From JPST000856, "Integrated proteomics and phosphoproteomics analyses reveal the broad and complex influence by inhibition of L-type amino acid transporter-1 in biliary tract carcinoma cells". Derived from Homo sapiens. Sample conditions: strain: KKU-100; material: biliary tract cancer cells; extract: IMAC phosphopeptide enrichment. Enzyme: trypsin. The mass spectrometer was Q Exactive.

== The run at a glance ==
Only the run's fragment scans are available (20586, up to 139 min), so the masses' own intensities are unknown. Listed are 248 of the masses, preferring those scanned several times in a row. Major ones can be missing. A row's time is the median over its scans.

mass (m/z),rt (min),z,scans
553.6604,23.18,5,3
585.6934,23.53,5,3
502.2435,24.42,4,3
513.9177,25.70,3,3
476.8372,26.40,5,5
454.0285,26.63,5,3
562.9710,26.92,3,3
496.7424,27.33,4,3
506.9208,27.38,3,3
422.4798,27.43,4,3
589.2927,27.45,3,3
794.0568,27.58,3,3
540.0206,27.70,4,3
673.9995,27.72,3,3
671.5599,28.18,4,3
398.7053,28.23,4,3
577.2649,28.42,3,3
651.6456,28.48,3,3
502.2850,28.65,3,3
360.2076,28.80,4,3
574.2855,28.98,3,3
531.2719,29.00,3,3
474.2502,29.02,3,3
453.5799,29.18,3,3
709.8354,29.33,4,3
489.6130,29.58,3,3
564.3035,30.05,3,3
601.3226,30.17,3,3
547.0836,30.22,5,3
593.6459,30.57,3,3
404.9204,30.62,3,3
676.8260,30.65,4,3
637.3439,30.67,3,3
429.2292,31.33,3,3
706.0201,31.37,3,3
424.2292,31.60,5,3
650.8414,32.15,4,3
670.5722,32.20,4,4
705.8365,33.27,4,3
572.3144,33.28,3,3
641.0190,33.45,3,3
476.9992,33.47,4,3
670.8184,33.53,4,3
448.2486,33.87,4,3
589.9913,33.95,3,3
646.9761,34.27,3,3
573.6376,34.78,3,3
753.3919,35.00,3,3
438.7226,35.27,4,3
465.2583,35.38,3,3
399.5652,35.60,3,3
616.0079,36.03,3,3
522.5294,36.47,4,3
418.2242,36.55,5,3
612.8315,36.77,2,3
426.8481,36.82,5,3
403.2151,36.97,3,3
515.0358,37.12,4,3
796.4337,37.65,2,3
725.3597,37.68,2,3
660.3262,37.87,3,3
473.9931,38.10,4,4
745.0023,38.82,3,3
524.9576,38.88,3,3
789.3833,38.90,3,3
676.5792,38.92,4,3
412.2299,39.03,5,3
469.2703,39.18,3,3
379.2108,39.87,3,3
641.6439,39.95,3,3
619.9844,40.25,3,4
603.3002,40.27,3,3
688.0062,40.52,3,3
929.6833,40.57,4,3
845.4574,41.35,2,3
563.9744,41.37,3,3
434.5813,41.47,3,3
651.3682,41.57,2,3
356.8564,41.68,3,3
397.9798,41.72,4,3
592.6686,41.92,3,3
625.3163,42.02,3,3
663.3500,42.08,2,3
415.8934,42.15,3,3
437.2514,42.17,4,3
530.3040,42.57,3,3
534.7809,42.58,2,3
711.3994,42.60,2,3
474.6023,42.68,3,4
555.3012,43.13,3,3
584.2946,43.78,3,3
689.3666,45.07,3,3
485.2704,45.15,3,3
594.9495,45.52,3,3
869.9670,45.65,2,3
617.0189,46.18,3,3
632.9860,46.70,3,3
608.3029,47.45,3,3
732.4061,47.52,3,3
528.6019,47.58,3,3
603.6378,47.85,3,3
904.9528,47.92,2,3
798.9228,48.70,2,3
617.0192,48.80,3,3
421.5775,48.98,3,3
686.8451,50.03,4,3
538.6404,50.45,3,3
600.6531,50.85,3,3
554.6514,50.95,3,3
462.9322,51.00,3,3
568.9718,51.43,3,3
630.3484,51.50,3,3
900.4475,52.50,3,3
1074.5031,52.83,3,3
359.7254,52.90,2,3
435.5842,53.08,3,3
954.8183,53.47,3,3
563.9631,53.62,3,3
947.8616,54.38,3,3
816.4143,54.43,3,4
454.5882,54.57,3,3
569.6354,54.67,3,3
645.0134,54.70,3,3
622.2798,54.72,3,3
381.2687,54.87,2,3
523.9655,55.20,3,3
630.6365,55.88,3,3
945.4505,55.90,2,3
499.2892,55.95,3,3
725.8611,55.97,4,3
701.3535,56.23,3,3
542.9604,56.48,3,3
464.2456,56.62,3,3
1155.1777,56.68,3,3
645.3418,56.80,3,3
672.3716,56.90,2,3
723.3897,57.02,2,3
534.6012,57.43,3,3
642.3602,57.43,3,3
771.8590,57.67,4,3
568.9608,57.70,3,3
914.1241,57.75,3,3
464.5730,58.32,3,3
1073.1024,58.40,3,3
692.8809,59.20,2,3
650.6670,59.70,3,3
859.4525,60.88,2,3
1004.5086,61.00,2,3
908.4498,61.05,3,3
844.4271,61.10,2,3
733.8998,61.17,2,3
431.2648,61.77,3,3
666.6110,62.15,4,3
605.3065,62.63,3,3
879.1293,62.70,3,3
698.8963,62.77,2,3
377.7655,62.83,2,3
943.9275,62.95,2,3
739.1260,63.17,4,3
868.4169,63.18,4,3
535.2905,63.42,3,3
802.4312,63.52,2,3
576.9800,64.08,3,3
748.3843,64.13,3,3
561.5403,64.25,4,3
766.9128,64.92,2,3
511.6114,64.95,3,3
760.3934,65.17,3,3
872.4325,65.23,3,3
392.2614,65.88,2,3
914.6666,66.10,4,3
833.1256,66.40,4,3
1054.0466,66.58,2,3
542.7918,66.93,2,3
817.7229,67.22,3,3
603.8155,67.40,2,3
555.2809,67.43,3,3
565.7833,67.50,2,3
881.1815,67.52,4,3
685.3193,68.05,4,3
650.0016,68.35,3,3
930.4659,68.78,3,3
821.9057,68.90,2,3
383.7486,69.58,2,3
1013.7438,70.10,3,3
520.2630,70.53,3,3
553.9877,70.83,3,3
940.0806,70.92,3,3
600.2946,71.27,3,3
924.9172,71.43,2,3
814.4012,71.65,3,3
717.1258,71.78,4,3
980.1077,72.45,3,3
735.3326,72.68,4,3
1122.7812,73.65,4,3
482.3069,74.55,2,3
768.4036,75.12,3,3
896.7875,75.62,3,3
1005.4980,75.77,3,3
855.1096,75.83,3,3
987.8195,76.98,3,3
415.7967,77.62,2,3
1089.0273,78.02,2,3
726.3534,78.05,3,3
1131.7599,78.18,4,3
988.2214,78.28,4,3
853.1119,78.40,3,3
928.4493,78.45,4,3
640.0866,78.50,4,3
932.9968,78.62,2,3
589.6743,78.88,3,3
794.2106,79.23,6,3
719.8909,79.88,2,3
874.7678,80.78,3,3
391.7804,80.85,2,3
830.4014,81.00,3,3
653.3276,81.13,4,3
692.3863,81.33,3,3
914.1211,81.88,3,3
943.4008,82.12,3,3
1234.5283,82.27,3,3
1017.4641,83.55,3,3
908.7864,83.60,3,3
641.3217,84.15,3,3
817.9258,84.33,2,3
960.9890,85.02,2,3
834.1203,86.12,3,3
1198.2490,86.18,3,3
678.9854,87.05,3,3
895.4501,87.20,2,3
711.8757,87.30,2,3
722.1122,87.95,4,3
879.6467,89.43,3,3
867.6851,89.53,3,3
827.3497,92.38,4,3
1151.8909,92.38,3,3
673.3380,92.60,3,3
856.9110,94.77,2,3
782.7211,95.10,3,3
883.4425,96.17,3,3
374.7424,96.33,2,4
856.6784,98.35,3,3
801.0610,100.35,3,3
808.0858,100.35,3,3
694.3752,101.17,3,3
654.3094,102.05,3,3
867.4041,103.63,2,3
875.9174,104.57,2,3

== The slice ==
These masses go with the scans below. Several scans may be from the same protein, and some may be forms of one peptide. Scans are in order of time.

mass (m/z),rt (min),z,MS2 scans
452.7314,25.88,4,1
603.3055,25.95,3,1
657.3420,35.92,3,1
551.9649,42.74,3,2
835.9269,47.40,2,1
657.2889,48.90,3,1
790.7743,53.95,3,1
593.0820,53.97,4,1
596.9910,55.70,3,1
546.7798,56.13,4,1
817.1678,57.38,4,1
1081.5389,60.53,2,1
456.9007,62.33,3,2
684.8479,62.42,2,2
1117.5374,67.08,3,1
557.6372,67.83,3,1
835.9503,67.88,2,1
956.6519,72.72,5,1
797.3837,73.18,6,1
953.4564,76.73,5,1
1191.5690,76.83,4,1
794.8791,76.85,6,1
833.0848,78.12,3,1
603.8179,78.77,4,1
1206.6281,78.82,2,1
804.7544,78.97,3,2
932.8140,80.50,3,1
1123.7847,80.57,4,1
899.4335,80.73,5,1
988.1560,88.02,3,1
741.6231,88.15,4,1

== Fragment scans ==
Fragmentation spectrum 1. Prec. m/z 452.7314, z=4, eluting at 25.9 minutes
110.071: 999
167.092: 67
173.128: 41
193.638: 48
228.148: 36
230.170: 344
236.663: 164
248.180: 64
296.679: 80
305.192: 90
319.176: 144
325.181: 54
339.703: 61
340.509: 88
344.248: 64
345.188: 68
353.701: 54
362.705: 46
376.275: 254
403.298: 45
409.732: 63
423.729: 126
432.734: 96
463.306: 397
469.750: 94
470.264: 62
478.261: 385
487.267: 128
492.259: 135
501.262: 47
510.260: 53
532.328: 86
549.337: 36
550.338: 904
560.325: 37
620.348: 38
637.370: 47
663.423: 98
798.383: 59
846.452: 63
Peak assignments: 110.071 = imm. H, 550.338 = y3, 463.306 = y2, 230.170 = whole tag, 376.275 = y1, 663.423 = y4, 532.328 = y3-H2O, 353.701 = b4-H3PO4++, 193.638 = b1++, 637.370 = b3, 620.348 = b3-NH3
Putative peptide: [+229.1629]-RNHS[+79.9663]M[+15.9949]GHISSK[+229.1629] (98%)
Protein: WD repeat-containing protein 20 (WDR20, Q8TBZ3)

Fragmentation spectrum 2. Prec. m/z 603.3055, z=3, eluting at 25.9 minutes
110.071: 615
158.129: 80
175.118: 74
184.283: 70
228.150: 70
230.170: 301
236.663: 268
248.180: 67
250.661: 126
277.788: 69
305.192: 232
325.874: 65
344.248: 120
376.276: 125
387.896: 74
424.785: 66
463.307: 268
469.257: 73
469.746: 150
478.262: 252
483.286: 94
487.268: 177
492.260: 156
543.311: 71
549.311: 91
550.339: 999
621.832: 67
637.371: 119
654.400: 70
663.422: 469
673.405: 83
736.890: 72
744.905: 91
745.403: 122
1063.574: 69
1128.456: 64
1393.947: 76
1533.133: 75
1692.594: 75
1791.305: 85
Same neutral mass as scan 1, at another charge and at about the same time. The peaks in common include that scan's b3, y1, y2, y3 and y4.
Peak assignments: 550.339 = y3, 110.071 = imm. H, 663.422 = y4, 230.170 = whole tag, 463.307 = y2, 250.661 = b2++, 376.276 = y1, 637.371 = b3, 483.286 = b2-NH3, 1128.456 = b7-NH3
Putative peptide: [+229.1629]-RNHS[+79.9663]M[+15.9949]GHISSK[+229.1629] (99%)
Protein: WD repeat-containing protein 20 (WDR20, Q8TBZ3)

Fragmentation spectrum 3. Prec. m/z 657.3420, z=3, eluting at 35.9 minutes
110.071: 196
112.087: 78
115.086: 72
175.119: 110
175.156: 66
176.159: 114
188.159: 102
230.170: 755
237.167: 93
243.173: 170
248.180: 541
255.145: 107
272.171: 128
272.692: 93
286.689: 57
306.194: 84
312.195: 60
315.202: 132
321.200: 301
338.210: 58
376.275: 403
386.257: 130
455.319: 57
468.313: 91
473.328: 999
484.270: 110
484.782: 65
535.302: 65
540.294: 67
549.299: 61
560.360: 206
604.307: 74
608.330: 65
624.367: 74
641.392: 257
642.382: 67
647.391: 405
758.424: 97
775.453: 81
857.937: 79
Peak assignments: 473.328 = y2, 230.170 = whole tag, 647.391 = y4, 376.275 = y1, 321.200 = b4-H3PO4++, 641.392 = b4-H3PO4, 560.360 = y3, 243.173 = b2++, 272.171 = y3-NH3++, 758.424 = y5-NH3, 237.167 = y2++, 468.313 = b2-NH3, 775.453 = y5, 112.087 = imm. R-NH3, 549.299 = b9-H3PO4++, 286.689 = b3++, 455.319 = y2-H2O
Putative peptide: [+229.1629]-VRSS[+79.9663]PSGNTQSSPK[+229.1629] (95%)
Protein: B-cell CLL/lymphoma 9 protein (BCL9, O00512)

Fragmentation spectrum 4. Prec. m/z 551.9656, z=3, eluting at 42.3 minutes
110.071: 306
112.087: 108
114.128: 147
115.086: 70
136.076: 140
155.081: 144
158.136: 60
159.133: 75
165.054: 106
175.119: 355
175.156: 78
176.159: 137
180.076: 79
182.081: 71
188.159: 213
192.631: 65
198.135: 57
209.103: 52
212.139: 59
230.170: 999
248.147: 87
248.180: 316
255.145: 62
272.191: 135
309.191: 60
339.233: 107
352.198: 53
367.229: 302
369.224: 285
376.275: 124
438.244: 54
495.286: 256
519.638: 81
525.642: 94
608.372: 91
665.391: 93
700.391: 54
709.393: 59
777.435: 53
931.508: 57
Peak assignments: 230.170 = whole tag, 175.119 = y1, 110.071 = imm. H, 367.229 = b1, 369.224 = y3, 495.286 = b2, 112.087 = imm. R-NH3, 339.233 = a1, 665.391 = b4, 608.372 = b3, 248.147 = b2++, 255.145 = y2-NH3, 438.244 = y4-H3PO4, 352.198 = y3-NH3
Putative peptide: [+229.1629]-HQLGPSLRS[+79.9663]PPR (95%)
Protein: Lysine-specific demethylase 2B (KDM2B, Q8NHM5)

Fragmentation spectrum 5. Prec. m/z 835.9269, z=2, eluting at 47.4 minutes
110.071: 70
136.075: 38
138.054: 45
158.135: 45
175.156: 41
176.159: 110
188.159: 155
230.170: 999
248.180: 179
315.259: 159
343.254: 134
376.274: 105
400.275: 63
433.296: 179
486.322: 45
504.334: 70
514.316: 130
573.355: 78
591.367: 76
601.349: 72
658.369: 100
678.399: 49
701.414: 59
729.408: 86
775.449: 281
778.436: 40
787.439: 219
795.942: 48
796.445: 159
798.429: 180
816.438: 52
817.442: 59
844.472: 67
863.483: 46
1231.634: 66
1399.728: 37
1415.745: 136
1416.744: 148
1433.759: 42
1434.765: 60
Peak assignments: 230.170 = whole tag, 775.449 = y6, 798.429 = b7-H3PO4, 433.296 = y2, 315.259 = a1, 343.254 = b1, 514.316 = b3, 376.274 = y1, 658.369 = b5, 729.408 = b6, 573.355 = y4-H2O, 591.367 = y4, 601.349 = b4, 504.334 = y3, 844.472 = y7-H3PO4, 400.275 = b2, 701.414 = a6, 678.399 = y5, 486.322 = a3
Putative peptide: [+229.1629]-LGNSGAS[+79.9663]PSSAGK[+229.1629] (98%)
Protein: MAX gene-associated protein (MGA, Q8IWI9)

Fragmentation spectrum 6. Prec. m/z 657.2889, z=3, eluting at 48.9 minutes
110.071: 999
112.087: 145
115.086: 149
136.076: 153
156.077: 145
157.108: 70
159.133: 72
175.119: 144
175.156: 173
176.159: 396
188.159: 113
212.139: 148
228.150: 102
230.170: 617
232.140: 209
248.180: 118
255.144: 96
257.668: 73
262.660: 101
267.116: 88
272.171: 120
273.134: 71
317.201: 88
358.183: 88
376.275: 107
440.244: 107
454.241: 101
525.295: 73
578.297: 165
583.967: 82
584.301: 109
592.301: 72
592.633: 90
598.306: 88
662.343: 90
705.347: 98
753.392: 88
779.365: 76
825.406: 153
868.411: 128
Peak assignments: 110.071 = imm. H, 230.170 = whole tag, 136.076 = imm. Y, 112.087 = imm. R-NH3, 175.119 = y1, 868.411 = y6-NH3, 272.171 = y2, 228.150 = b2-H3PO4++, 705.347 = y5-NH3, 255.144 = y2-NH3, 157.108 = y1-H2O
Putative peptide: [+229.1629]-S[+79.9663]RS[+79.9663]PMHYMYRPR (45%) or [+229.1629]-SRS[+79.9663]PMHY[+79.9663]MYRPR (35%) or [+229.1629]-S[+79.9663]RSPMHY[+79.9663]MYRPR (5%)
Same sequence; the site is what is uncertain.
Protein: Zinc finger protein 638 (ZNF638, Q14966)

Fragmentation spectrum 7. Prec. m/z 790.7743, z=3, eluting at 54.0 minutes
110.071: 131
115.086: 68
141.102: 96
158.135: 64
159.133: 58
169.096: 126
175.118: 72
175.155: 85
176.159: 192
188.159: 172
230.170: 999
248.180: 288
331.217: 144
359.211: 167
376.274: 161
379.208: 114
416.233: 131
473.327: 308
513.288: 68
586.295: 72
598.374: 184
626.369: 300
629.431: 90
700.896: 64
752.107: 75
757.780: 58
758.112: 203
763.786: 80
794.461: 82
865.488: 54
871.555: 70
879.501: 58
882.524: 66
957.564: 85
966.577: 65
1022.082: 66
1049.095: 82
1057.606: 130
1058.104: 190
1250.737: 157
Peak assignments: 230.170 = whole tag, 473.327 = y2, 626.369 = b4, 758.112 = p-H3PO4+++ M+1, 598.374 = a4, 359.211 = b1, 376.274 = y1, 1250.737 = y10-H3PO4, 331.217 = a1, 416.233 = b2, 629.431 = y3, 794.461 = b6, 871.555 = y5, 513.288 = b3, 700.896 = b13-H3PO4++, 757.780 = p-H3PO4+++, 865.488 = b7
Putative peptide: [+229.1629]-EGPLPAARPAGAT[+79.9663]LERPK[+229.1629] selected as M+1 (99%)
Protein: Receptor tyrosine-protein kinase erbB-2 (ERBB2, P04626)

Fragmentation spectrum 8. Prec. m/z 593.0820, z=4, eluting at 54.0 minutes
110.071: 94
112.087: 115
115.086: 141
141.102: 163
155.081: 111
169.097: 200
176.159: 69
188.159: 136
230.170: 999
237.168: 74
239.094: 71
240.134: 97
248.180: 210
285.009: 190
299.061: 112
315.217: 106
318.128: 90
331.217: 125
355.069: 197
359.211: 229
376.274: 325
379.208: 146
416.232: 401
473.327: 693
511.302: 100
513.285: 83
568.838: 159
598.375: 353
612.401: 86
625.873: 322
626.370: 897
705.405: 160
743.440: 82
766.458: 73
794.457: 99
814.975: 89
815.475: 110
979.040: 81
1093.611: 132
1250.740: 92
Peak assignments: 230.170 = whole tag, 626.370 = b4, 473.327 = y2, 416.232 = b2, 598.375 = a4, 376.274 = y1, 625.873 = y10-H3PO4++, 359.211 = b1, 169.097 = internal PA, 141.102 = internal PA-CO, 705.405 = b5-H2O, 331.217 = a1, 112.087 = imm. R-NH3, 155.081 = internal GP, 315.217 = y3++, 511.302 = b8++, 794.457 = b6, 240.134 = internal PAA, 1250.740 = y10-H3PO4, 612.401 = y3-NH3, 513.285 = b3, 237.168 = y2++
Putative peptide: [+229.1629]-EGPLPAARPAGAT[+79.9663]LERPK[+229.1629] (99%)
Protein: Receptor tyrosine-protein kinase erbB-2 (ERBB2, P04626)

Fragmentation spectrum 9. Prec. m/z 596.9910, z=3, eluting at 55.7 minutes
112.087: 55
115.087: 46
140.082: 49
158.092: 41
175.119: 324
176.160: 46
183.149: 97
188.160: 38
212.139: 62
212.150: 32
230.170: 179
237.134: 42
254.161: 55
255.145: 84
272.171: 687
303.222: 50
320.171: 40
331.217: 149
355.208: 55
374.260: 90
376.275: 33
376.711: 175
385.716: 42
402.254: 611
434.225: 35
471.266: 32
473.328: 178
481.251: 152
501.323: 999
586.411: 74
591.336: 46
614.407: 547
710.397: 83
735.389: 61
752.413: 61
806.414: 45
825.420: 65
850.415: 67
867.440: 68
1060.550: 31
Peak assignments: 501.323 = b3, 272.171 = y2, 402.254 = b2, 614.407 = b4, 175.119 = y1, 230.170 = whole tag, 473.328 = a3, 376.711 = y7-H3PO4++, 331.217 = b1, 374.260 = a2, 255.145 = y2-NH3, 586.411 = a4, 867.440 = y8-H3PO4, 752.413 = y7-H3PO4, 254.161 = y2-H2O, 112.087 = imm. R-NH3, 355.208 = y3-H2O, 303.222 = a1, 158.092 = y1-NH3, 434.225 = y8-H3PO4++
Putative peptide: [+229.1629]-TAVIPIN[+0.9840]GS[+79.9663]PRTPR (90%)
Protein: Retinoblastoma-associated protein (RB1, P06400)

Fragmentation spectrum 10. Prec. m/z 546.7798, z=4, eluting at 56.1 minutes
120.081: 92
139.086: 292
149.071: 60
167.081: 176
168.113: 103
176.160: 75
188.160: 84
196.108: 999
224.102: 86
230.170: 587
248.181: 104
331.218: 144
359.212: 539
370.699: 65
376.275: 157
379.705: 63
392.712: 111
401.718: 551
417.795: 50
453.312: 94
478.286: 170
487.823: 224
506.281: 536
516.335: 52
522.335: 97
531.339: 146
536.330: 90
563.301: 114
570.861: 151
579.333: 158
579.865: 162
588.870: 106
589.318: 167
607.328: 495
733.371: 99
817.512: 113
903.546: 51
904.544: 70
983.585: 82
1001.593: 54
Peak assignments: 230.170 = whole tag, 359.212 = b1, 506.281 = b2, 607.328 = b3, 487.823 = y5-H3PO4++, 478.286 = a2, 589.318 = b3-H2O, 579.865 = y7-H3PO4++, 579.333 = a3, 376.275 = y1, 531.339 = y6-H3PO4++, 331.218 = a1, 733.371 = b5-H3PO4, 453.312 = y4++, 120.081 = imm. F, 417.795 = y3++
Putative peptide: [+229.1629]-EFTGS[+79.9663]PPSS[+79.9663]ATK[+229.1629]K[+229.1629] (90%) or [+229.1629]-EFTGS[+79.9663]PPS[+79.9663]SATK[+229.1629]K[+229.1629] (5%)
Same sequence; the site is what is uncertain.
Protein: TBC1 domain family member 5 (TBC1D5, Q92609)

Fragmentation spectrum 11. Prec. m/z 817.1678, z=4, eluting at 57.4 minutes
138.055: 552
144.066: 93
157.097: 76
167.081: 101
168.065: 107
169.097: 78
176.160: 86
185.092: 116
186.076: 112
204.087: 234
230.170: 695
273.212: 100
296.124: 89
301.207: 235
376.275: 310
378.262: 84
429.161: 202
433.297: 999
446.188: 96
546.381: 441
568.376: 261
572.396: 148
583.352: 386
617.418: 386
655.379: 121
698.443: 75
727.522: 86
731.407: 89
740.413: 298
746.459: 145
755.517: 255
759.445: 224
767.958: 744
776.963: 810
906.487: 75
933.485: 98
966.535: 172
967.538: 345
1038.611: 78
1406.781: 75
Peak assignments: 433.297 = y2, 230.170 = whole tag, 546.381 = y3, 583.352 = b7++, 617.418 = y4, 376.275 = y1, 740.413 = b11-H3PO4++, 755.517 = b3, 301.207 = b1, 429.161 = internal PSED, 746.459 = y5, 655.379 = b9++, 273.212 = a1, 727.522 = a3, 378.262 = b3++
Putative peptide: [+229.1629]-APK[+229.1629]PPTDGSTS[+79.9663]PTSTPSEDQEALGK[+229.1629] (65%) or [+229.1629]-APK[+229.1629]PPTDGST[+79.9663]SPTSTPSEDQEALGK[+229.1629] (10%) or [+229.1629]-APK[+229.1629]PPTDGSTSPTST[+79.9663]PSEDQEALGK[+229.1629] (5%)
Same sequence; the site is what is uncertain.
Protein: Lysine-specific demethylase 2B (KDM2B, Q8NHM5)

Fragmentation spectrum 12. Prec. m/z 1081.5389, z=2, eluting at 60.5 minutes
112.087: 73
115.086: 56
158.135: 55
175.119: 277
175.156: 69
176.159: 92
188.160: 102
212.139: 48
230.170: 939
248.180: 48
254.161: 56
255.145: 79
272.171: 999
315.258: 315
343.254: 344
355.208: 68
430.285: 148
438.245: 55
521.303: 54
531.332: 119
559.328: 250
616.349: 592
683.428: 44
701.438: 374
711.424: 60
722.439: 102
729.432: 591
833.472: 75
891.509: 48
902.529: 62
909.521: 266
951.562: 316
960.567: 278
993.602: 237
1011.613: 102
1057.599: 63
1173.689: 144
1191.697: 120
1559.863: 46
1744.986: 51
Peak assignments: 272.171 = y2, 230.170 = whole tag, 616.349 = b4, 729.432 = b5, 701.438 = a5, 343.254 = b1, 315.258 = a1, 175.119 = y1, 909.521 = b7-H3PO4, 559.328 = b3, 430.285 = b2, 531.332 = a3, 255.145 = y2-NH3, 112.087 = imm. R-NH3, 355.208 = y3-H3PO4, 1057.599 = y7-H3PO4, 711.424 = b5-H2O, 254.161 = y2-H2O
Putative peptide: [+229.1629]-ISEGLPT[+79.9663]PTK[+229.1629]M[+15.9949]T[+79.9663]PR (95%)
Protein: Retinoblastoma-associated protein (RB1, P06400)

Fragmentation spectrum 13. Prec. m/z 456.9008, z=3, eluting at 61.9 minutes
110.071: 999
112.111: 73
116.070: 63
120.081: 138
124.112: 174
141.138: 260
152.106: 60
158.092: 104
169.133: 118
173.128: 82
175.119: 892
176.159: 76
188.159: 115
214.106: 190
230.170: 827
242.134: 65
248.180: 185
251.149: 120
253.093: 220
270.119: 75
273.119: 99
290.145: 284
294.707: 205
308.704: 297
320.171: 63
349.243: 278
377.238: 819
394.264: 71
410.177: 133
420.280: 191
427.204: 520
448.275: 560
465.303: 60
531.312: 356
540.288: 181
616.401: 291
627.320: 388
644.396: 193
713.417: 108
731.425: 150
Peak assignments: 110.071 = imm. H, 175.119 = y1, 230.170 = whole tag, 377.238 = b1, 448.275 = b2, 427.204 = y3, 627.320 = y5, 531.312 = b3-H3PO4, 290.145 = y2, 349.243 = a1, 253.093 = internal HD, 644.396 = b4-H3PO4, 420.280 = a2, 214.106 = y3++, 540.288 = y4, 731.425 = b5-H3PO4, 120.081 = imm. F, 410.177 = y3-NH3, 251.149 = internal LH, 158.092 = y1-NH3, 273.119 = y2-NH3
Putative peptide: [+229.1629]-FAT[+79.9663]LSLHDR (99%)
Protein: WD repeat-containing protein 20 (WDR20, Q8TBZ3)

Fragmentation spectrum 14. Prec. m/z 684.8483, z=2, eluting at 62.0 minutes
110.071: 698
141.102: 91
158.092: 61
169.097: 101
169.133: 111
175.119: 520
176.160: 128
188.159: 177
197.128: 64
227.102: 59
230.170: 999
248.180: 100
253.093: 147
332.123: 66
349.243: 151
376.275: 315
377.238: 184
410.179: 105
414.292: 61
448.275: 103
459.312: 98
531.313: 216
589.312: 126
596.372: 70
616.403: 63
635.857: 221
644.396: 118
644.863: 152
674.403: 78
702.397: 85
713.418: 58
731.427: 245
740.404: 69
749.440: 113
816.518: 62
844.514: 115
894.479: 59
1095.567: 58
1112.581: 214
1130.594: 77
Same neutral mass as scan 13, at another charge and at about the same time. Shared peaks include that scan's b1, b2 and y1.
Peak assignments: 230.170 = whole tag, 110.071 = imm. H, 175.119 = y1, 731.427 = b5-H3PO4, 635.857 = p-H3PO4++, 531.313 = b3-H3PO4, 377.238 = b1, 349.243 = a1, 253.093 = internal HD, 644.396 = b4-H3PO4, 844.514 = b6-H3PO4, 410.179 = y3-NH3, 448.275 = b2, 740.404 = y6, 158.092 = y1-NH3, 894.479 = y8-H3PO4
Putative peptide: [+229.1629]-FAT[+79.9663]LSLHDR (99%)
Protein: WD repeat-containing protein 20 (WDR20, Q8TBZ3)

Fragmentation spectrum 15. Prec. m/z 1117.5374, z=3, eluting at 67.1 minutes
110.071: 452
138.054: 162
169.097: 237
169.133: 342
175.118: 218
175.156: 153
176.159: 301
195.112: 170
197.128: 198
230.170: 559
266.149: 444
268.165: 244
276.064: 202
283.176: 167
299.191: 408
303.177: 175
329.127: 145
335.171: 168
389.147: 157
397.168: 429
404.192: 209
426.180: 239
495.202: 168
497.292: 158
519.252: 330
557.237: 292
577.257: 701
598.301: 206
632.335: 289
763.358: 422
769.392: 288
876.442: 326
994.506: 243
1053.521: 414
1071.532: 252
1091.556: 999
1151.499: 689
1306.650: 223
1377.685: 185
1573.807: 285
Peak assignments: 1091.556 = y10, 577.257 = b3-H2O, 1151.499 = b8, 230.170 = whole tag, 110.071 = imm. H, 266.149 = internal PPA, 397.168 = b1, 763.358 = b5, 1053.521 = b8-H3PO4, 169.133 = internal PV-CO, 519.252 = y5, 876.442 = b6, 557.237 = internal PALC[+57.0215]D, 632.335 = y6, 769.392 = y7, 1573.807 = y15, 268.165 = internal PVA, 994.506 = y9, 426.180 = internal PPAC[+57.0215], 169.097 = internal PA, 1306.650 = y12, 175.118 = y1, 276.064 = internal C[+57.0215]D, 197.128 = internal PV, 1377.685 = y13, 303.177 = y3, 195.112 = internal PP, 497.292 = b3-H3PO4, 389.147 = internal LC[+57.0215]D, 329.127 = internal PAC[+57.0215]
Putative peptide: [+229.1629]-S[+79.9663]PTPALC[+57.0215]DPPAC[+57.0215]SLPVASQPPQHLSEAGR selected as M+1 (99%)
Protein: Arginine-glutamic acid dipeptide repeats protein (RERE, Q9P2R6)

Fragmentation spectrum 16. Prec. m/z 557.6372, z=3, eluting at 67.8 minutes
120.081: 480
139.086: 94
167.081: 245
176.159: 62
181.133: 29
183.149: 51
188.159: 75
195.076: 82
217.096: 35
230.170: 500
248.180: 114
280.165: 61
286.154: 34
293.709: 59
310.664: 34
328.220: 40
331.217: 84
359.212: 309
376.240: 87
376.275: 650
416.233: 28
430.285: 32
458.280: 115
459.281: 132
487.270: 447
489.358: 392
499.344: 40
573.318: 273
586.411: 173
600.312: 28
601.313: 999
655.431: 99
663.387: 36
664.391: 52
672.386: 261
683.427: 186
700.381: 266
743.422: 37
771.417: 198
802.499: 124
Peak assignments: 601.313 = b3, 376.275 = y1, 230.170 = whole tag, 120.081 = imm. F, 487.270 = b2, 489.358 = y2, 359.212 = b1, 573.318 = a3, 700.381 = b4, 672.386 = a4, 771.417 = b5, 586.411 = y3, 802.499 = y5-H3PO4, 655.431 = y4-H3PO4, 331.217 = a1, 293.709 = y3++, 328.220 = y4-H3PO4++, 743.422 = a5
Putative peptide: [+229.1629]-EQNVAFS[+79.9663]PLK[+229.1629] (99%)
Protein: Dihydropyrimidine dehydrogenase [NADP(+)] (DPYD, Q12882)

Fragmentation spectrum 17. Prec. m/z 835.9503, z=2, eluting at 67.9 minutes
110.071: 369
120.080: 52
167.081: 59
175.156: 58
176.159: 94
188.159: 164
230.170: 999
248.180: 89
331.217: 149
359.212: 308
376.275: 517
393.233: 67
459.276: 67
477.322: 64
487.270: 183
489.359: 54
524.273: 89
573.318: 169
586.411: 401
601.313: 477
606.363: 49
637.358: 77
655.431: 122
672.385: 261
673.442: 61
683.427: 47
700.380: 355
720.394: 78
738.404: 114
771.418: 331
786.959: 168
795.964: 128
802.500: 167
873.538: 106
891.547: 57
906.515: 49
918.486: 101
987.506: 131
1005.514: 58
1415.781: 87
The same neutral mass as scan 16, in a different charge state and at about the same time. The peaks in common include scan 16's b1, b2, b3, b4, b5, y1, y2 and y3.
Peak assignments: 230.170 = whole tag, 376.275 = y1, 601.313 = b3, 586.411 = y3, 700.380 = b4, 771.418 = b5, 359.212 = b1, 672.385 = a4, 487.270 = b2, 573.318 = a3, 786.959 = p-H3PO4++, 802.500 = y5-H3PO4, 331.217 = a1, 987.506 = b7-H3PO4, 655.431 = y4-H3PO4, 873.538 = y6-H3PO4, 918.486 = b6, 459.276 = a2, 489.359 = y2, 120.080 = imm. F
Putative peptide: [+229.1629]-EQNVAFS[+79.9663]PLK[+229.1629] (99%)
Protein: Dihydropyrimidine dehydrogenase [NADP(+)] (DPYD, Q12882)

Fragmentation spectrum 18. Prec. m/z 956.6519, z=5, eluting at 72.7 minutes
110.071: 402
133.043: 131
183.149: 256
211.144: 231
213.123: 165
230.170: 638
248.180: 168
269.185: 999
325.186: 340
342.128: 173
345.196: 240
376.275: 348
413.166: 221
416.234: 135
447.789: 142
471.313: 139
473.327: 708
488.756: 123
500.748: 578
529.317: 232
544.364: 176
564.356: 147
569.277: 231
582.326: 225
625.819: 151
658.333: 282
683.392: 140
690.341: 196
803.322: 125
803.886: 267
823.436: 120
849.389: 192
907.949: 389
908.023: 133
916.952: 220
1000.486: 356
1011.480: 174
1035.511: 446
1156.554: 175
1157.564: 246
Peak assignments: 473.327 = y2, 230.170 = whole tag, 500.748 = b7++, 110.071 = imm. H, 1000.486 = b7, 376.275 = y1, 325.186 = internal PLN, 345.196 = b1, 569.277 = b8++, 690.341 = b10++, 849.389 = b13++, 1011.480 = b16++, 625.819 = b9++, 447.789 = y6-H3PO4++, 133.043 = imm. C(cam)
Putative peptide: [+229.1629]-DREGPTDHLESAC[+57.0215]PLNLPLQNNHT[+79.9663]AADM[+15.9949]YLSPVRS[+79.9663]PK[+229.1629] selected as M+1 (45%) or [+229.1629]-DREGPTDHLESAC[+57.0215]PLNLPLQNNHTAADM[+15.9949]YLS[+79.9663]PVRS[+79.9663]PK[+229.1629] selected as M+1 (30%) or [+229.1629]-DREGPTDHLESAC[+57.0215]PLNLPLQNNHTAADM[+15.9949]Y[+79.9663]LSPVRS[+79.9663]PK[+229.1629] selected as M+1 (5%)
Same sequence; the site is what is uncertain.
Protein: Retinoblastoma-associated protein (RB1, P06400)

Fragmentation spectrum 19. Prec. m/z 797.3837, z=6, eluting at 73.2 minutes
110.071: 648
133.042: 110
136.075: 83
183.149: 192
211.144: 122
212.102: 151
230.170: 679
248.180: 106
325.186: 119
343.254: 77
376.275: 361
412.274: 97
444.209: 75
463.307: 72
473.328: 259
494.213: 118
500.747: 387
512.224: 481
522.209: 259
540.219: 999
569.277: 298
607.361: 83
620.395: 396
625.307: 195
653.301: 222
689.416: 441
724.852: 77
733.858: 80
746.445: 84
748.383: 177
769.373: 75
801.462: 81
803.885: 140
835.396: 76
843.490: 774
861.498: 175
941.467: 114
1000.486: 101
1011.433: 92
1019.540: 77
Peak assignments: 230.170 = whole tag, 110.071 = imm. H, 500.747 = b7++, 376.275 = y1, 569.277 = b8++, 473.328 = y2, 325.186 = internal PLN, 494.213 = internal QNNH, 133.042 = imm. C(cam), 1000.486 = b7, 136.075 = imm. Y, 733.858 = b11++, 724.852 = b11-H2O++, 769.373 = b12++
Putative peptide: [+229.1629]-DREGPTDHLESAC[+57.0215]PLNLPLQNNHTAADM[+15.9949]YLS[+79.9663]PVRS[+79.9663]PK[+229.1629] selected as M+1 (30%) or [+229.1629]-DREGPTDHLESAC[+57.0215]PLNLPLQNNHT[+79.9663]AADM[+15.9949]YLSPVRS[+79.9663]PK[+229.1629] selected as M+1 (5%) or [+229.1629]-DREGPTDHLESAC[+57.0215]PLNLPLQNNHTAADM[+15.9949]Y[+79.9663]LSPVRS[+79.9663]PK[+229.1629] selected as M+1 (5%)
Same sequence; the site is what is uncertain.
Protein: Retinoblastoma-associated protein (RB1, P06400), if the peptide is right

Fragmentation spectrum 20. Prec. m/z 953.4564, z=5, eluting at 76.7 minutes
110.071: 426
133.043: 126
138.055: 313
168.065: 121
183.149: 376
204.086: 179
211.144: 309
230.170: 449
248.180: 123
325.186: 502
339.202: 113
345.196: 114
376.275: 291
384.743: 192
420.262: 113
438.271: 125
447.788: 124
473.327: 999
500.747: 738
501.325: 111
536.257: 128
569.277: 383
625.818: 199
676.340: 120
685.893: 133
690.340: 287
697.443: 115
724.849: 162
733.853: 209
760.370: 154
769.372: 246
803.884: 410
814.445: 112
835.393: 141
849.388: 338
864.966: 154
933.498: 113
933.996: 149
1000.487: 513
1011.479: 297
Peak assignments: 473.327 = y2, 500.747 = b7++, 1000.487 = b7, 325.186 = internal PLN, 230.170 = whole tag, 110.071 = imm. H, 569.277 = b8++, 183.149 = internal PL-CO, 849.388 = b13++, 211.144 = internal PL, 1011.479 = b16++, 376.275 = y1, 690.340 = b10++, 769.372 = b12++, 733.853 = b11++, 625.818 = b9++, 724.849 = b11-H2O++, 760.370 = b12-H2O++, 133.043 = imm. C(cam), 438.271 = internal PLNL, 447.788 = y6-H3PO4++, 345.196 = b1, 339.202 = internal PLQ
Putative peptide: [+229.1629]-DREGPTDHLESAC[+57.0215]PLNLPLQNNHTAADMYLS[+79.9663]PVRS[+79.9663]PK[+229.1629] selected as M+1 (55%) or [+229.1629]-DREGPTDHLESAC[+57.0215]PLNLPLQNNHTAADMY[+79.9663]LSPVRS[+79.9663]PK[+229.1629] selected as M+1 (15%) or [+229.1629]-DREGPTDHLESAC[+57.0215]PLNLPLQNNHT[+79.9663]AADMYLSPVRS[+79.9663]PK[+229.1629] selected as M+1 (10%)
Same sequence; the site is what is uncertain.
Protein: Retinoblastoma-associated protein (RB1, P06400)

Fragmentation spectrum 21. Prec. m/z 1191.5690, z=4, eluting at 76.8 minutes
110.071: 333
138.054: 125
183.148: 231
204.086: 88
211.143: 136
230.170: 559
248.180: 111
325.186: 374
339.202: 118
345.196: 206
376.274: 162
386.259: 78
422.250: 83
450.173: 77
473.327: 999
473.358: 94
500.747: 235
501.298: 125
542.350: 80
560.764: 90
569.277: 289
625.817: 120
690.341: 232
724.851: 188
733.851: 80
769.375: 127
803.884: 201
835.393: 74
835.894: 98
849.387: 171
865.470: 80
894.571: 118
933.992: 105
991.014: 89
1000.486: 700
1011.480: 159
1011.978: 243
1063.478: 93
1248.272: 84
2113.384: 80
Peak assignments: 473.327 = y2, 1000.486 = b7, 230.170 = whole tag, 325.186 = internal PLN, 110.071 = imm. H, 569.277 = b8++, 1011.978 = b16++ M+1, 500.747 = b7++, 690.341 = b10++, 183.148 = internal PL-CO, 345.196 = b1, 724.851 = b11-H2O++, 849.387 = b13++, 376.274 = y1, 1011.480 = b16++, 211.143 = internal PL, 769.375 = b12++, 501.298 = b2, 625.817 = b9++, 339.202 = internal PLQ, 894.571 = y6-H3PO4, 560.764 = b8-NH3++, 542.350 = y3-H3PO4, 733.851 = b11++
Putative peptide: [+229.1629]-DREGPTDHLESAC[+57.0215]PLNLPLQNNHTAADMYLS[+79.9663]PVRS[+79.9663]PK[+229.1629] selected as M+1 (60%) or [+229.1629]-DREGPTDHLESAC[+57.0215]PLNLPLQNNHTAADMY[+79.9663]LSPVRS[+79.9663]PK[+229.1629] selected as M+1 (15%) or [+229.1629]-DREGPTDHLESAC[+57.0215]PLNLPLQNNHT[+79.9663]AADMYLSPVRS[+79.9663]PK[+229.1629] selected as M+1 (15%)
Same sequence; the site is what is uncertain.
Protein: Retinoblastoma-associated protein (RB1, P06400)

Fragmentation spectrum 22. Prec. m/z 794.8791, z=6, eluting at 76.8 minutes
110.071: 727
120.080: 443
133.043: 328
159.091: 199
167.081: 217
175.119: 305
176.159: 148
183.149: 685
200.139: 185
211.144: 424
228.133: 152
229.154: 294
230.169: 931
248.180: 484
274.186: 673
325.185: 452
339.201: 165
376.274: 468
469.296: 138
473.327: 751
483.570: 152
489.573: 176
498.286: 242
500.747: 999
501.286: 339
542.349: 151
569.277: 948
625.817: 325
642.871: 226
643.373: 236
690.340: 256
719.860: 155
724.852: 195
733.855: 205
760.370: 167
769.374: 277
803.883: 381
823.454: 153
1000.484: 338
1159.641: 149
Peak assignments: 500.747 = b7++, 569.277 = b8++, 230.169 = whole tag, 473.327 = y2, 110.071 = imm. H, 183.149 = internal PL-CO, 376.274 = y1, 325.185 = internal PLN, 211.144 = internal PL, 1000.484 = b7, 133.043 = imm. C(cam), 625.817 = b9++, 769.374 = b12++, 690.340 = b10++, 733.855 = b11++, 724.852 = b11-H2O++, 200.139 = internal LN-CO, 489.573 = b11+++, 760.370 = b12-H2O++, 339.201 = internal PLQ, 228.133 = internal LN, 542.349 = y3-H3PO4
Putative peptide: [+229.1629]-DREGPTDHLESAC[+57.0215]PLNLPLQNNHTAADMYLS[+79.9663]PVRS[+79.9663]PK[+229.1629] selected as M+2 (50%) or [+229.1629]-DREGPTDHLESAC[+57.0215]PLNLPLQNNHT[+79.9663]AADMYLSPVRS[+79.9663]PK[+229.1629] selected as M+2 (15%) or [+229.1629]-DREGPTDHLESAC[+57.0215]PLNLPLQNNHTAADMY[+79.9663]LSPVRS[+79.9663]PK[+229.1629] selected as M+2 (10%) or [+229.1629]-DREGPTDHLES[+79.9663]AC[+57.0215]PLNLPLQNNHTAADMYLSPVRS[+79.9663]PK[+229.1629] selected as M+2 (10%)
Same sequence; the site is what is uncertain.
Protein: Retinoblastoma-associated protein (RB1, P06400)

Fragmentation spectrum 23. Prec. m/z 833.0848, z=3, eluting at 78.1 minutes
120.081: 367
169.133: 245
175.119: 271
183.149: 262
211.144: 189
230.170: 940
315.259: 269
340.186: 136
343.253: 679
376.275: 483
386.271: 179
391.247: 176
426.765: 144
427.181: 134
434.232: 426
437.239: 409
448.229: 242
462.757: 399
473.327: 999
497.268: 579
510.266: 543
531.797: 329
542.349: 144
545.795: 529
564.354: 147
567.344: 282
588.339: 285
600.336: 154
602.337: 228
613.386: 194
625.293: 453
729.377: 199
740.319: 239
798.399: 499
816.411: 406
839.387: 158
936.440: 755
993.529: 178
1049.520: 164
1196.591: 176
Peak assignments: 230.170 = whole tag, 936.440 = y8, 497.268 = b7-H3PO4++, 510.266 = y4, 545.795 = b8-H3PO4++, 625.293 = y5, 462.757 = b6++, 120.081 = imm. F, 567.344 = b3-NH3, 175.119 = y1, 183.149 = internal PI-CO, 740.319 = y6, 602.337 = b9-H3PO4++, 211.144 = internal PI, 386.271 = b1, 993.529 = b7-H3PO4, 1196.591 = y10, 1049.520 = y9, 839.387 = y7, 427.181 = internal PVDD
Putative peptide: [+229.1629]-RPTPQDS[+79.9663]PIFLPVDDTSFR (99%)
Protein: Fatty acid synthase (FASN, P49327)

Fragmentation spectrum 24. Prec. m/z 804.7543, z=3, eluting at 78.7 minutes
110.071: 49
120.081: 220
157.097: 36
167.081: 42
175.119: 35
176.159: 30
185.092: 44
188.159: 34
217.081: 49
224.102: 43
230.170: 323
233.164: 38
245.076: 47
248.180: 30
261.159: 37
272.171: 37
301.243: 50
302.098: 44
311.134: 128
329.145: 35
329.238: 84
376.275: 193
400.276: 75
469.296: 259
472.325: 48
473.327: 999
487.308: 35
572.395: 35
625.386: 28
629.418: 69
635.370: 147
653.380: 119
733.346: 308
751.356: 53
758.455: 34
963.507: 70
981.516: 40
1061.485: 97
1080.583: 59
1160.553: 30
Peak assignments: 473.327 = y2, 230.170 = whole tag, 733.346 = b5-H2O, 469.296 = b3-H3PO4, 120.081 = imm. F, 376.275 = y1, 653.380 = b5-H3PO4, 1061.485 = b9-H2O, 329.238 = b1, 400.276 = b2, 629.418 = y4, 1080.583 = b10-H3PO4, 751.356 = b5, 301.243 = a1, 217.081 = internal TD, 245.076 = internal DE, 185.092 = internal PS, 302.098 = internal DEG, 167.081 = internal PS-H2O, 981.516 = b9-H3PO4, 233.164 = internal LF-CO, 261.159 = internal LF, 157.097 = internal GV, 329.145 = internal SPSG, 572.395 = y3, 758.455 = y5, 1160.553 = b10-H2O
Putative peptide: [+229.1629]-VAS[+79.9663]PSPSGSVLFTDEGVPK[+229.1629] (80%) or [+229.1629]-VASPS[+79.9663]PSGSVLFTDEGVPK[+229.1629] (15%)
Same sequence; the site is what is uncertain.
Protein: Isoform 2 of NADH dehydrogenase [ubiquinone] flavoprotein 3, mitochondrial (NDUFV3, P56181-2)

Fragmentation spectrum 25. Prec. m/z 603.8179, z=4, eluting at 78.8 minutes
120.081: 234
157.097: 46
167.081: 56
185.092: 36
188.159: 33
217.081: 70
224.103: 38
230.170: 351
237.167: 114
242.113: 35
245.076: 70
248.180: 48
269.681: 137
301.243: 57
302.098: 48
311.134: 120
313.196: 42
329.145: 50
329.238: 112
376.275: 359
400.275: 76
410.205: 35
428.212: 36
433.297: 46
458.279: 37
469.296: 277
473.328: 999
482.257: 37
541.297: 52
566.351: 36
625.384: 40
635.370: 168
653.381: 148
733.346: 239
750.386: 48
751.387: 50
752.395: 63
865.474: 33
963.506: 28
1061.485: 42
Peak assignments: 473.328 = y2, 376.275 = y1, 230.170 = whole tag, 469.296 = b3-H3PO4, 733.346 = b5-H2O, 120.081 = imm. F, 653.381 = b5-H3PO4, 237.167 = y2++, 329.238 = b1, 400.275 = b2, 217.081 = internal TD, 245.076 = internal DE, 301.243 = a1, 167.081 = internal PS-H2O, 541.297 = internal PSGSVL, 329.145 = internal SPSG, 302.098 = internal DEG, 157.097 = internal GV, 1061.485 = b9-H2O, 224.103 = internal PSG-H2O, 185.092 = internal PS, 428.212 = internal PSGSV, 566.351 = b4-H3PO4, 242.113 = internal PSG
Putative peptide: [+229.1629]-VAS[+79.9663]PSPSGSVLFTDEGVPK[+229.1629] (90%)
Protein: Isoform 2 of NADH dehydrogenase [ubiquinone] flavoprotein 3, mitochondrial (NDUFV3, P56181-2)

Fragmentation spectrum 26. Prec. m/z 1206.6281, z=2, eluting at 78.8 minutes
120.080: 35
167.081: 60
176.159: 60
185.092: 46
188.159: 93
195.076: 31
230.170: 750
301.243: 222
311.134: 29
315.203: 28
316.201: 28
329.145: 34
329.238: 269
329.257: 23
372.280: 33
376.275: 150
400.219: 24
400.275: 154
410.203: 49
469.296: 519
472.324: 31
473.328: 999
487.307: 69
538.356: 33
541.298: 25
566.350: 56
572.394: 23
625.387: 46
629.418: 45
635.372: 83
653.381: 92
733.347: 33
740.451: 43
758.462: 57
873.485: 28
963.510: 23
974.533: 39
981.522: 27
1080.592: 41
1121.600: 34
Same neutral mass as scan 25, in a different charge state and at about the same time. Recurring here: scan 25's b1, b2, y1 and y2.
Peak assignments: 473.328 = y2, 230.170 = whole tag, 469.296 = b3-H3PO4, 329.238 = b1, 301.243 = a1, 400.275 = b2, 376.275 = y1, 653.381 = b5-H3PO4, 167.081 = internal PS-H2O, 758.462 = y5, 566.350 = b4-H3PO4, 185.092 = internal PS, 629.418 = y4, 740.451 = y5-H2O, 1080.592 = b10-H3PO4, 974.533 = y7, 120.080 = imm. F, 329.145 = internal SPSG, 1121.600 = y8, 372.280 = a2, 733.347 = b5-H2O, 873.485 = y6, 981.522 = b9-H3PO4, 541.298 = internal PSGSVL, 572.394 = y3
Putative peptide: [+229.1629]-VAS[+79.9663]PSPSGSVLFTDEGVPK[+229.1629] (80%) or [+229.1629]-VASPS[+79.9663]PSGSVLFTDEGVPK[+229.1629] (15%)
Same sequence; the site is what is uncertain.
Protein: Isoform 2 of NADH dehydrogenase [ubiquinone] flavoprotein 3, mitochondrial (NDUFV3, P56181-2)

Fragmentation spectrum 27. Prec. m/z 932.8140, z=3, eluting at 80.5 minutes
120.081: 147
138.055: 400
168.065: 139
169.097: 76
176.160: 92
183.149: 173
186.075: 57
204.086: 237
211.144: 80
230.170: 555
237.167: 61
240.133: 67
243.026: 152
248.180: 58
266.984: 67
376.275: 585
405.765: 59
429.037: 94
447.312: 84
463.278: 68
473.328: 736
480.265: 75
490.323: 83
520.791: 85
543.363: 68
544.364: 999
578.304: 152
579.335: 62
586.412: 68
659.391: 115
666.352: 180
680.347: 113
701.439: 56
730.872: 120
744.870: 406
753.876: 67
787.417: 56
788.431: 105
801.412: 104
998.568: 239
Peak assignments: 544.364 = y3, 376.275 = y1, 230.170 = whole tag, 744.870 = b10-H3PO4++, 998.568 = y7, 183.149 = internal PI-CO, 578.304 = b7-H3PO4++, 120.081 = imm. F, 659.391 = y4, 680.347 = b9-H3PO4++, 788.431 = y5, 801.412 = b11-H3PO4++, 520.791 = b6-H3PO4++, 447.312 = y2, 211.144 = internal PI, 169.097 = internal PA, 463.278 = b5-H3PO4++, 405.765 = b4-H3PO4++
Putative peptide: [+229.1629]-GPK[+229.1629]S[+79.9663]DDDGFEIVPIEDPAK[+229.1629] (99%)
Protein: pre-rRNA 2'-O-ribose RNA methyltransferase FTSJ3 (FTSJ3, Q8IY81)

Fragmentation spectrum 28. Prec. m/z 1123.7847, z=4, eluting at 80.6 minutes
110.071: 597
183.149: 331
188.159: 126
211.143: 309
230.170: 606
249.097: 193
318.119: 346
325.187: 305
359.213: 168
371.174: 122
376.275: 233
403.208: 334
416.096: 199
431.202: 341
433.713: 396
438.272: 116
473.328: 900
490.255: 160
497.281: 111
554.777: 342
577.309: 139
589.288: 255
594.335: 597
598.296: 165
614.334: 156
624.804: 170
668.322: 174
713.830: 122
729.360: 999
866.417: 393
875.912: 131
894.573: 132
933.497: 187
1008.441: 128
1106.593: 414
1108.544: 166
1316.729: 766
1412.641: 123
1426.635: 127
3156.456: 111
Peak assignments: 729.360 = b5, 473.328 = y2, 230.170 = whole tag, 110.071 = imm. H, 433.713 = b6++, 866.417 = b6, 554.777 = b8++, 183.149 = internal PL-CO, 211.143 = internal PL, 325.187 = internal PLN, 589.288 = b9-H2O++, 376.275 = y1, 624.804 = b10-H2O++, 359.213 = b1, 1108.544 = b8, 598.296 = b9++, 490.255 = b7++, 614.334 = b4, 894.573 = y6-H3PO4, 875.912 = b14++, 1426.635 = b11, 371.174 = internal C[+57.0215]PL, 713.830 = b11++, 438.272 = internal PLNL
Putative peptide: [+229.1629]-EGPTDHLESAC[+57.0215]PLNLPLQNNHTAADMYLS[+79.9663]PVRS[+79.9663]PK[+229.1629] selected as M+1 (55%) or [+229.1629]-EGPTDHLESAC[+57.0215]PLNLPLQNNHTAADMY[+79.9663]LSPVRS[+79.9663]PK[+229.1629] selected as M+1 (20%) or [+229.1629]-EGPTDHLESAC[+57.0215]PLNLPLQNNHT[+79.9663]AADMYLSPVRS[+79.9663]PK[+229.1629] selected as M+1 (10%)
Same sequence; the site is what is uncertain.
Protein: Retinoblastoma-associated protein (RB1, P06400)

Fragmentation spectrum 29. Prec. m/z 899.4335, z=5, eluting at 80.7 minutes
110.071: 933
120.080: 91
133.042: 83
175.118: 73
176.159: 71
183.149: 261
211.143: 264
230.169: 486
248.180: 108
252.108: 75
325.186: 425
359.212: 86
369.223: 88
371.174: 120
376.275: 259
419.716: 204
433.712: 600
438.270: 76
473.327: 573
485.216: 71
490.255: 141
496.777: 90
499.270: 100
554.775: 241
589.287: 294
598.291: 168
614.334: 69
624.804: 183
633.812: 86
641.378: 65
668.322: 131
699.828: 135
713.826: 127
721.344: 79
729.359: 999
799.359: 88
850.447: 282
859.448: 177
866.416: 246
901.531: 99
Peak assignments: 729.359 = b5, 110.071 = imm. H, 433.712 = b6++, 473.327 = y2, 230.169 = whole tag, 325.186 = internal PLN, 589.287 = b9-H2O++, 211.143 = internal PL, 183.149 = internal PL-CO, 376.275 = y1, 866.416 = b6, 554.775 = b8++, 624.804 = b10-H2O++, 598.291 = b9++, 490.255 = b7++, 713.826 = b11++, 371.174 = internal C[+57.0215]PL, 496.777 = y6++, 359.212 = b1, 633.812 = b10++, 133.042 = imm. C(cam), 438.270 = internal PLNL, 252.108 = internal NH, 485.216 = internal C[+57.0215]PLN, 614.334 = b4
Putative peptide: [+229.1629]-EGPTDHLESAC[+57.0215]PLNLPLQNNHTAADMYLS[+79.9663]PVRS[+79.9663]PK[+229.1629] selected as M+2 (55%) or [+229.1629]-EGPTDHLESAC[+57.0215]PLNLPLQNNHTAADMY[+79.9663]LSPVRS[+79.9663]PK[+229.1629] selected as M+2 (20%) or [+229.1629]-EGPTDHLESAC[+57.0215]PLNLPLQNNHT[+79.9663]AADMYLSPVRS[+79.9663]PK[+229.1629] selected as M+2 (10%)
Same sequence; the site is what is uncertain.
Protein: Retinoblastoma-associated protein (RB1, P06400)

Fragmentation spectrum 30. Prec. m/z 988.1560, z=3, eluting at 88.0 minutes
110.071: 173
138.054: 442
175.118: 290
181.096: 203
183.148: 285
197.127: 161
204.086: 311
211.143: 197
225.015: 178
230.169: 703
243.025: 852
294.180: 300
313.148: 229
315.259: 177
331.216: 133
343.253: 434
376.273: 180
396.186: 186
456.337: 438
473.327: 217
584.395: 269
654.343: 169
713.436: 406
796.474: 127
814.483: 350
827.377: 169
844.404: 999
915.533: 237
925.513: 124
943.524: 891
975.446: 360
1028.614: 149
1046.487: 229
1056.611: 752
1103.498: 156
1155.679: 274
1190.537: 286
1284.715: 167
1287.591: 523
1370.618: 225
Peak assignments: 844.404 = y7, 943.524 = b6, 1056.611 = b7, 230.169 = whole tag, 1287.591 = y12, 456.337 = b2, 343.253 = b1, 713.436 = b4, 975.446 = y8, 814.483 = b5, 175.118 = y1, 1190.537 = y11, 183.148 = internal PL-CO, 1155.679 = b8, 584.395 = b3, 915.533 = a6, 313.148 = internal PSGA, 1046.487 = y9, 1370.618 = y13-H3PO4, 211.143 = internal PL, 315.259 = a1, 827.377 = y7-NH3, 1284.715 = b9, 1103.498 = y10, 1028.614 = a7, 796.474 = b5-H2O, 925.513 = b6-H2O
Putative peptide: [+229.1629]-LLQETELVEPLT[+79.9663]PSGAMPNQAQMR (99%)
Protein: Receptor tyrosine-protein kinase erbB-2 (ERBB2, P04626)

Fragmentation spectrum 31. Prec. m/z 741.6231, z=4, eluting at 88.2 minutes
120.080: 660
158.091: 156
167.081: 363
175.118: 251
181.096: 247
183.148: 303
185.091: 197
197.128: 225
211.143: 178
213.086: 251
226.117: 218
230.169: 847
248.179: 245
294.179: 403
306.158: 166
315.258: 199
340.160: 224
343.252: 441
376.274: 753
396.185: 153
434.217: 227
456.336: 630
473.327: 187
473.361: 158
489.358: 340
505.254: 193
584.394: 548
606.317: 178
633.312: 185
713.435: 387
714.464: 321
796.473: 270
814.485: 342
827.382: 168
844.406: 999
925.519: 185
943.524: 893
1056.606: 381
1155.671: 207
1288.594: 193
Peak assignments: 844.406 = y7, 943.524 = b6, 230.169 = whole tag, 456.336 = b2, 584.394 = b3, 343.252 = b1, 713.435 = b4, 1056.606 = b7, 167.081 = internal PS-H2O, 814.485 = b5, 183.148 = internal PL-CO, 796.473 = b5-H2O, 175.118 = y1, 434.217 = y3, 340.160 = internal PNQ, 1155.671 = b8, 315.258 = a1, 185.091 = internal PS, 505.254 = y4, 633.312 = y5, 925.519 = b6-H2O, 211.143 = internal PL, 827.382 = y7-NH3, 306.158 = y2, 158.091 = y1-NH3
Putative peptide: [+229.1629]-LLQETELVEPLT[+79.9663]PSGAMPNQAQMR selected as M+1 (65%) or [+229.1629]-LLQETELVEPLTPS[+79.9663]GAMPNQAQMR selected as M+1 (30%)
Same sequence; the site is what is uncertain.
Protein: Receptor tyrosine-protein kinase erbB-2 (ERBB2, P04626)

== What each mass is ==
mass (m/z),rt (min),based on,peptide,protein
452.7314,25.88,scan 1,[+229.1629]-RNHS[+79.9663]M[+15.9949]GHISSK[+229.1629],WDR20
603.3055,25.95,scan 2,[+229.1629]-RNHS[+79.9663]M[+15.9949]GHISSK[+229.1629],WDR20
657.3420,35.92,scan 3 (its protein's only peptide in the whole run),[+229.1629]-VRSS[+79.9663]PSGNTQSSPK[+229.1629],BCL9 (rests on one peptide)
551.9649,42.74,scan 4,[+229.1629]-HQLGPSLRS[+79.9663]PPR,KDM2B
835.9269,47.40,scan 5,[+229.1629]-LGNSGAS[+79.9663]PSSAGK[+229.1629],MGA
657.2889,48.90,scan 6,[+229.1629]-S[+79.9663]RS[+79.9663]PMHYMYRPR (site uncertain),ZNF638
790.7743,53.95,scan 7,[+229.1629]-EGPLPAARPAGAT[+79.9663]LERPK[+229.1629] selected as M+1,ERBB2
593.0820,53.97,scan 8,[+229.1629]-EGPLPAARPAGAT[+79.9663]LERPK[+229.1629],ERBB2
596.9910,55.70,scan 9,[+229.1629]-TAVIPIN[+0.9840]GS[+79.9663]PRTPR,RB1
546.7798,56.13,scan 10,[+229.1629]-EFTGS[+79.9663]PPSS[+79.9663]ATK[+229.1629]K[+229.1629] (site uncertain),TBC1D5
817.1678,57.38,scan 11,[+229.1629]-APK[+229.1629]PPTDGSTS[+79.9663]PTSTPSEDQEALGK[+229.1629] (site uncertain),KDM2B
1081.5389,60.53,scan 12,[+229.1629]-ISEGLPT[+79.9663]PTK[+229.1629]M[+15.9949]T[+79.9663]PR,RB1
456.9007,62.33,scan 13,[+229.1629]-FAT[+79.9663]LSLHDR,WDR20
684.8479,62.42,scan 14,[+229.1629]-FAT[+79.9663]LSLHDR,WDR20
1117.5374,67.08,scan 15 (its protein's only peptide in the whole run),[+229.1629]-S[+79.9663]PTPALC[+57.0215]DPPAC[+57.0215]SLPVASQPPQHLSEAGR selected as M+1,RERE (rests on one peptide)
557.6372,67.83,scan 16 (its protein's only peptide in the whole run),[+229.1629]-EQNVAFS[+79.9663]PLK[+229.1629],DPYD (rests on one peptide)
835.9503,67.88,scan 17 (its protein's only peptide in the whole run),[+229.1629]-EQNVAFS[+79.9663]PLK[+229.1629],DPYD (rests on one peptide)
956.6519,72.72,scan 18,[+229.1629]-DREGPTDHLESAC[+57.0215]PLNLPLQNNHT[+79.9663]AADM[+15.9949]YLSPVRS[+79.9663]PK[+229.1629] selected as M+1 (site uncertain),RB1
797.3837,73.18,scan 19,[+229.1629]-DREGPTDHLESAC[+57.0215]PLNLPLQNNHTAADM[+15.9949]YLS[+79.9663]PVRS[+79.9663]PK[+229.1629] selected as M+1 (only a guess),"RB1, if the peptide is right"
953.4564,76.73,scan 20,[+229.1629]-DREGPTDHLESAC[+57.0215]PLNLPLQNNHTAADMYLS[+79.9663]PVRS[+79.9663]PK[+229.1629] selected as M+1 (site uncertain),RB1
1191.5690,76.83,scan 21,[+229.1629]-DREGPTDHLESAC[+57.0215]PLNLPLQNNHTAADMYLS[+79.9663]PVRS[+79.9663]PK[+229.1629] selected as M+1 (site uncertain),RB1
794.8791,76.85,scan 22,[+229.1629]-DREGPTDHLESAC[+57.0215]PLNLPLQNNHTAADMYLS[+79.9663]PVRS[+79.9663]PK[+229.1629] selected as M+2 (site uncertain),RB1
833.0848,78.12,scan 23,[+229.1629]-RPTPQDS[+79.9663]PIFLPVDDTSFR,FASN
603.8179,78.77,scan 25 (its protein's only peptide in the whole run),[+229.1629]-VAS[+79.9663]PSPSGSVLFTDEGVPK[+229.1629],NDUFV3 (rests on one peptide)
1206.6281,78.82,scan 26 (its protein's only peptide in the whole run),[+229.1629]-VAS[+79.9663]PSPSGSVLFTDEGVPK[+229.1629] (site uncertain),NDUFV3 (rests on one peptide)
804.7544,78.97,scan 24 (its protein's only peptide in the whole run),[+229.1629]-VAS[+79.9663]PSPSGSVLFTDEGVPK[+229.1629] (site uncertain),NDUFV3 (rests on one peptide)
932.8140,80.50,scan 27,[+229.1629]-GPK[+229.1629]S[+79.9663]DDDGFEIVPIEDPAK[+229.1629],FTSJ3
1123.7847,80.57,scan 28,[+229.1629]-EGPTDHLESAC[+57.0215]PLNLPLQNNHTAADMYLS[+79.9663]PVRS[+79.9663]PK[+229.1629] selected as M+1 (site uncertain),RB1
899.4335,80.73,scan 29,[+229.1629]-EGPTDHLESAC[+57.0215]PLNLPLQNNHTAADMYLS[+79.9663]PVRS[+79.9663]PK[+229.1629] selected as M+2 (site uncertain),RB1
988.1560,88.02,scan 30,[+229.1629]-LLQETELVEPLT[+79.9663]PSGAMPNQAQMR,ERBB2
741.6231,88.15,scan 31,[+229.1629]-LLQETELVEPLT[+79.9663]PSGAMPNQAQMR selected as M+1 (site uncertain),ERBB2

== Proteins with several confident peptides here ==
- Scans 1, 2, 13 and 14: 2 peptides of WD repeat-containing protein 20 (WDR20, Q8TBZ3). These scans cover residues 461-469 and 480-490 of its 569 residues.
- Scans 4 and 11: 2 peptides of Lysine-specific demethylase 2B (KDM2B, Q8NHM5). These scans cover residues 435-459 and 1010-1021 of its 1336 residues.
- Scans 7, 8, 30 and 31: 2 peptides of Receptor tyrosine-protein kinase erbB-2 (ERBB2, P04626). These scans cover residues 690-713 and 1154-1171 of its 1255 residues.
- Scans 9, 12, 18, 20, 21, 22, 28 and 29: 4 peptides of Retinoblastoma-associated protein (RB1, P06400). These scans cover residues 241-254, 578-614 and 815-828 of its 928 residues. Scan 19 may belong here too.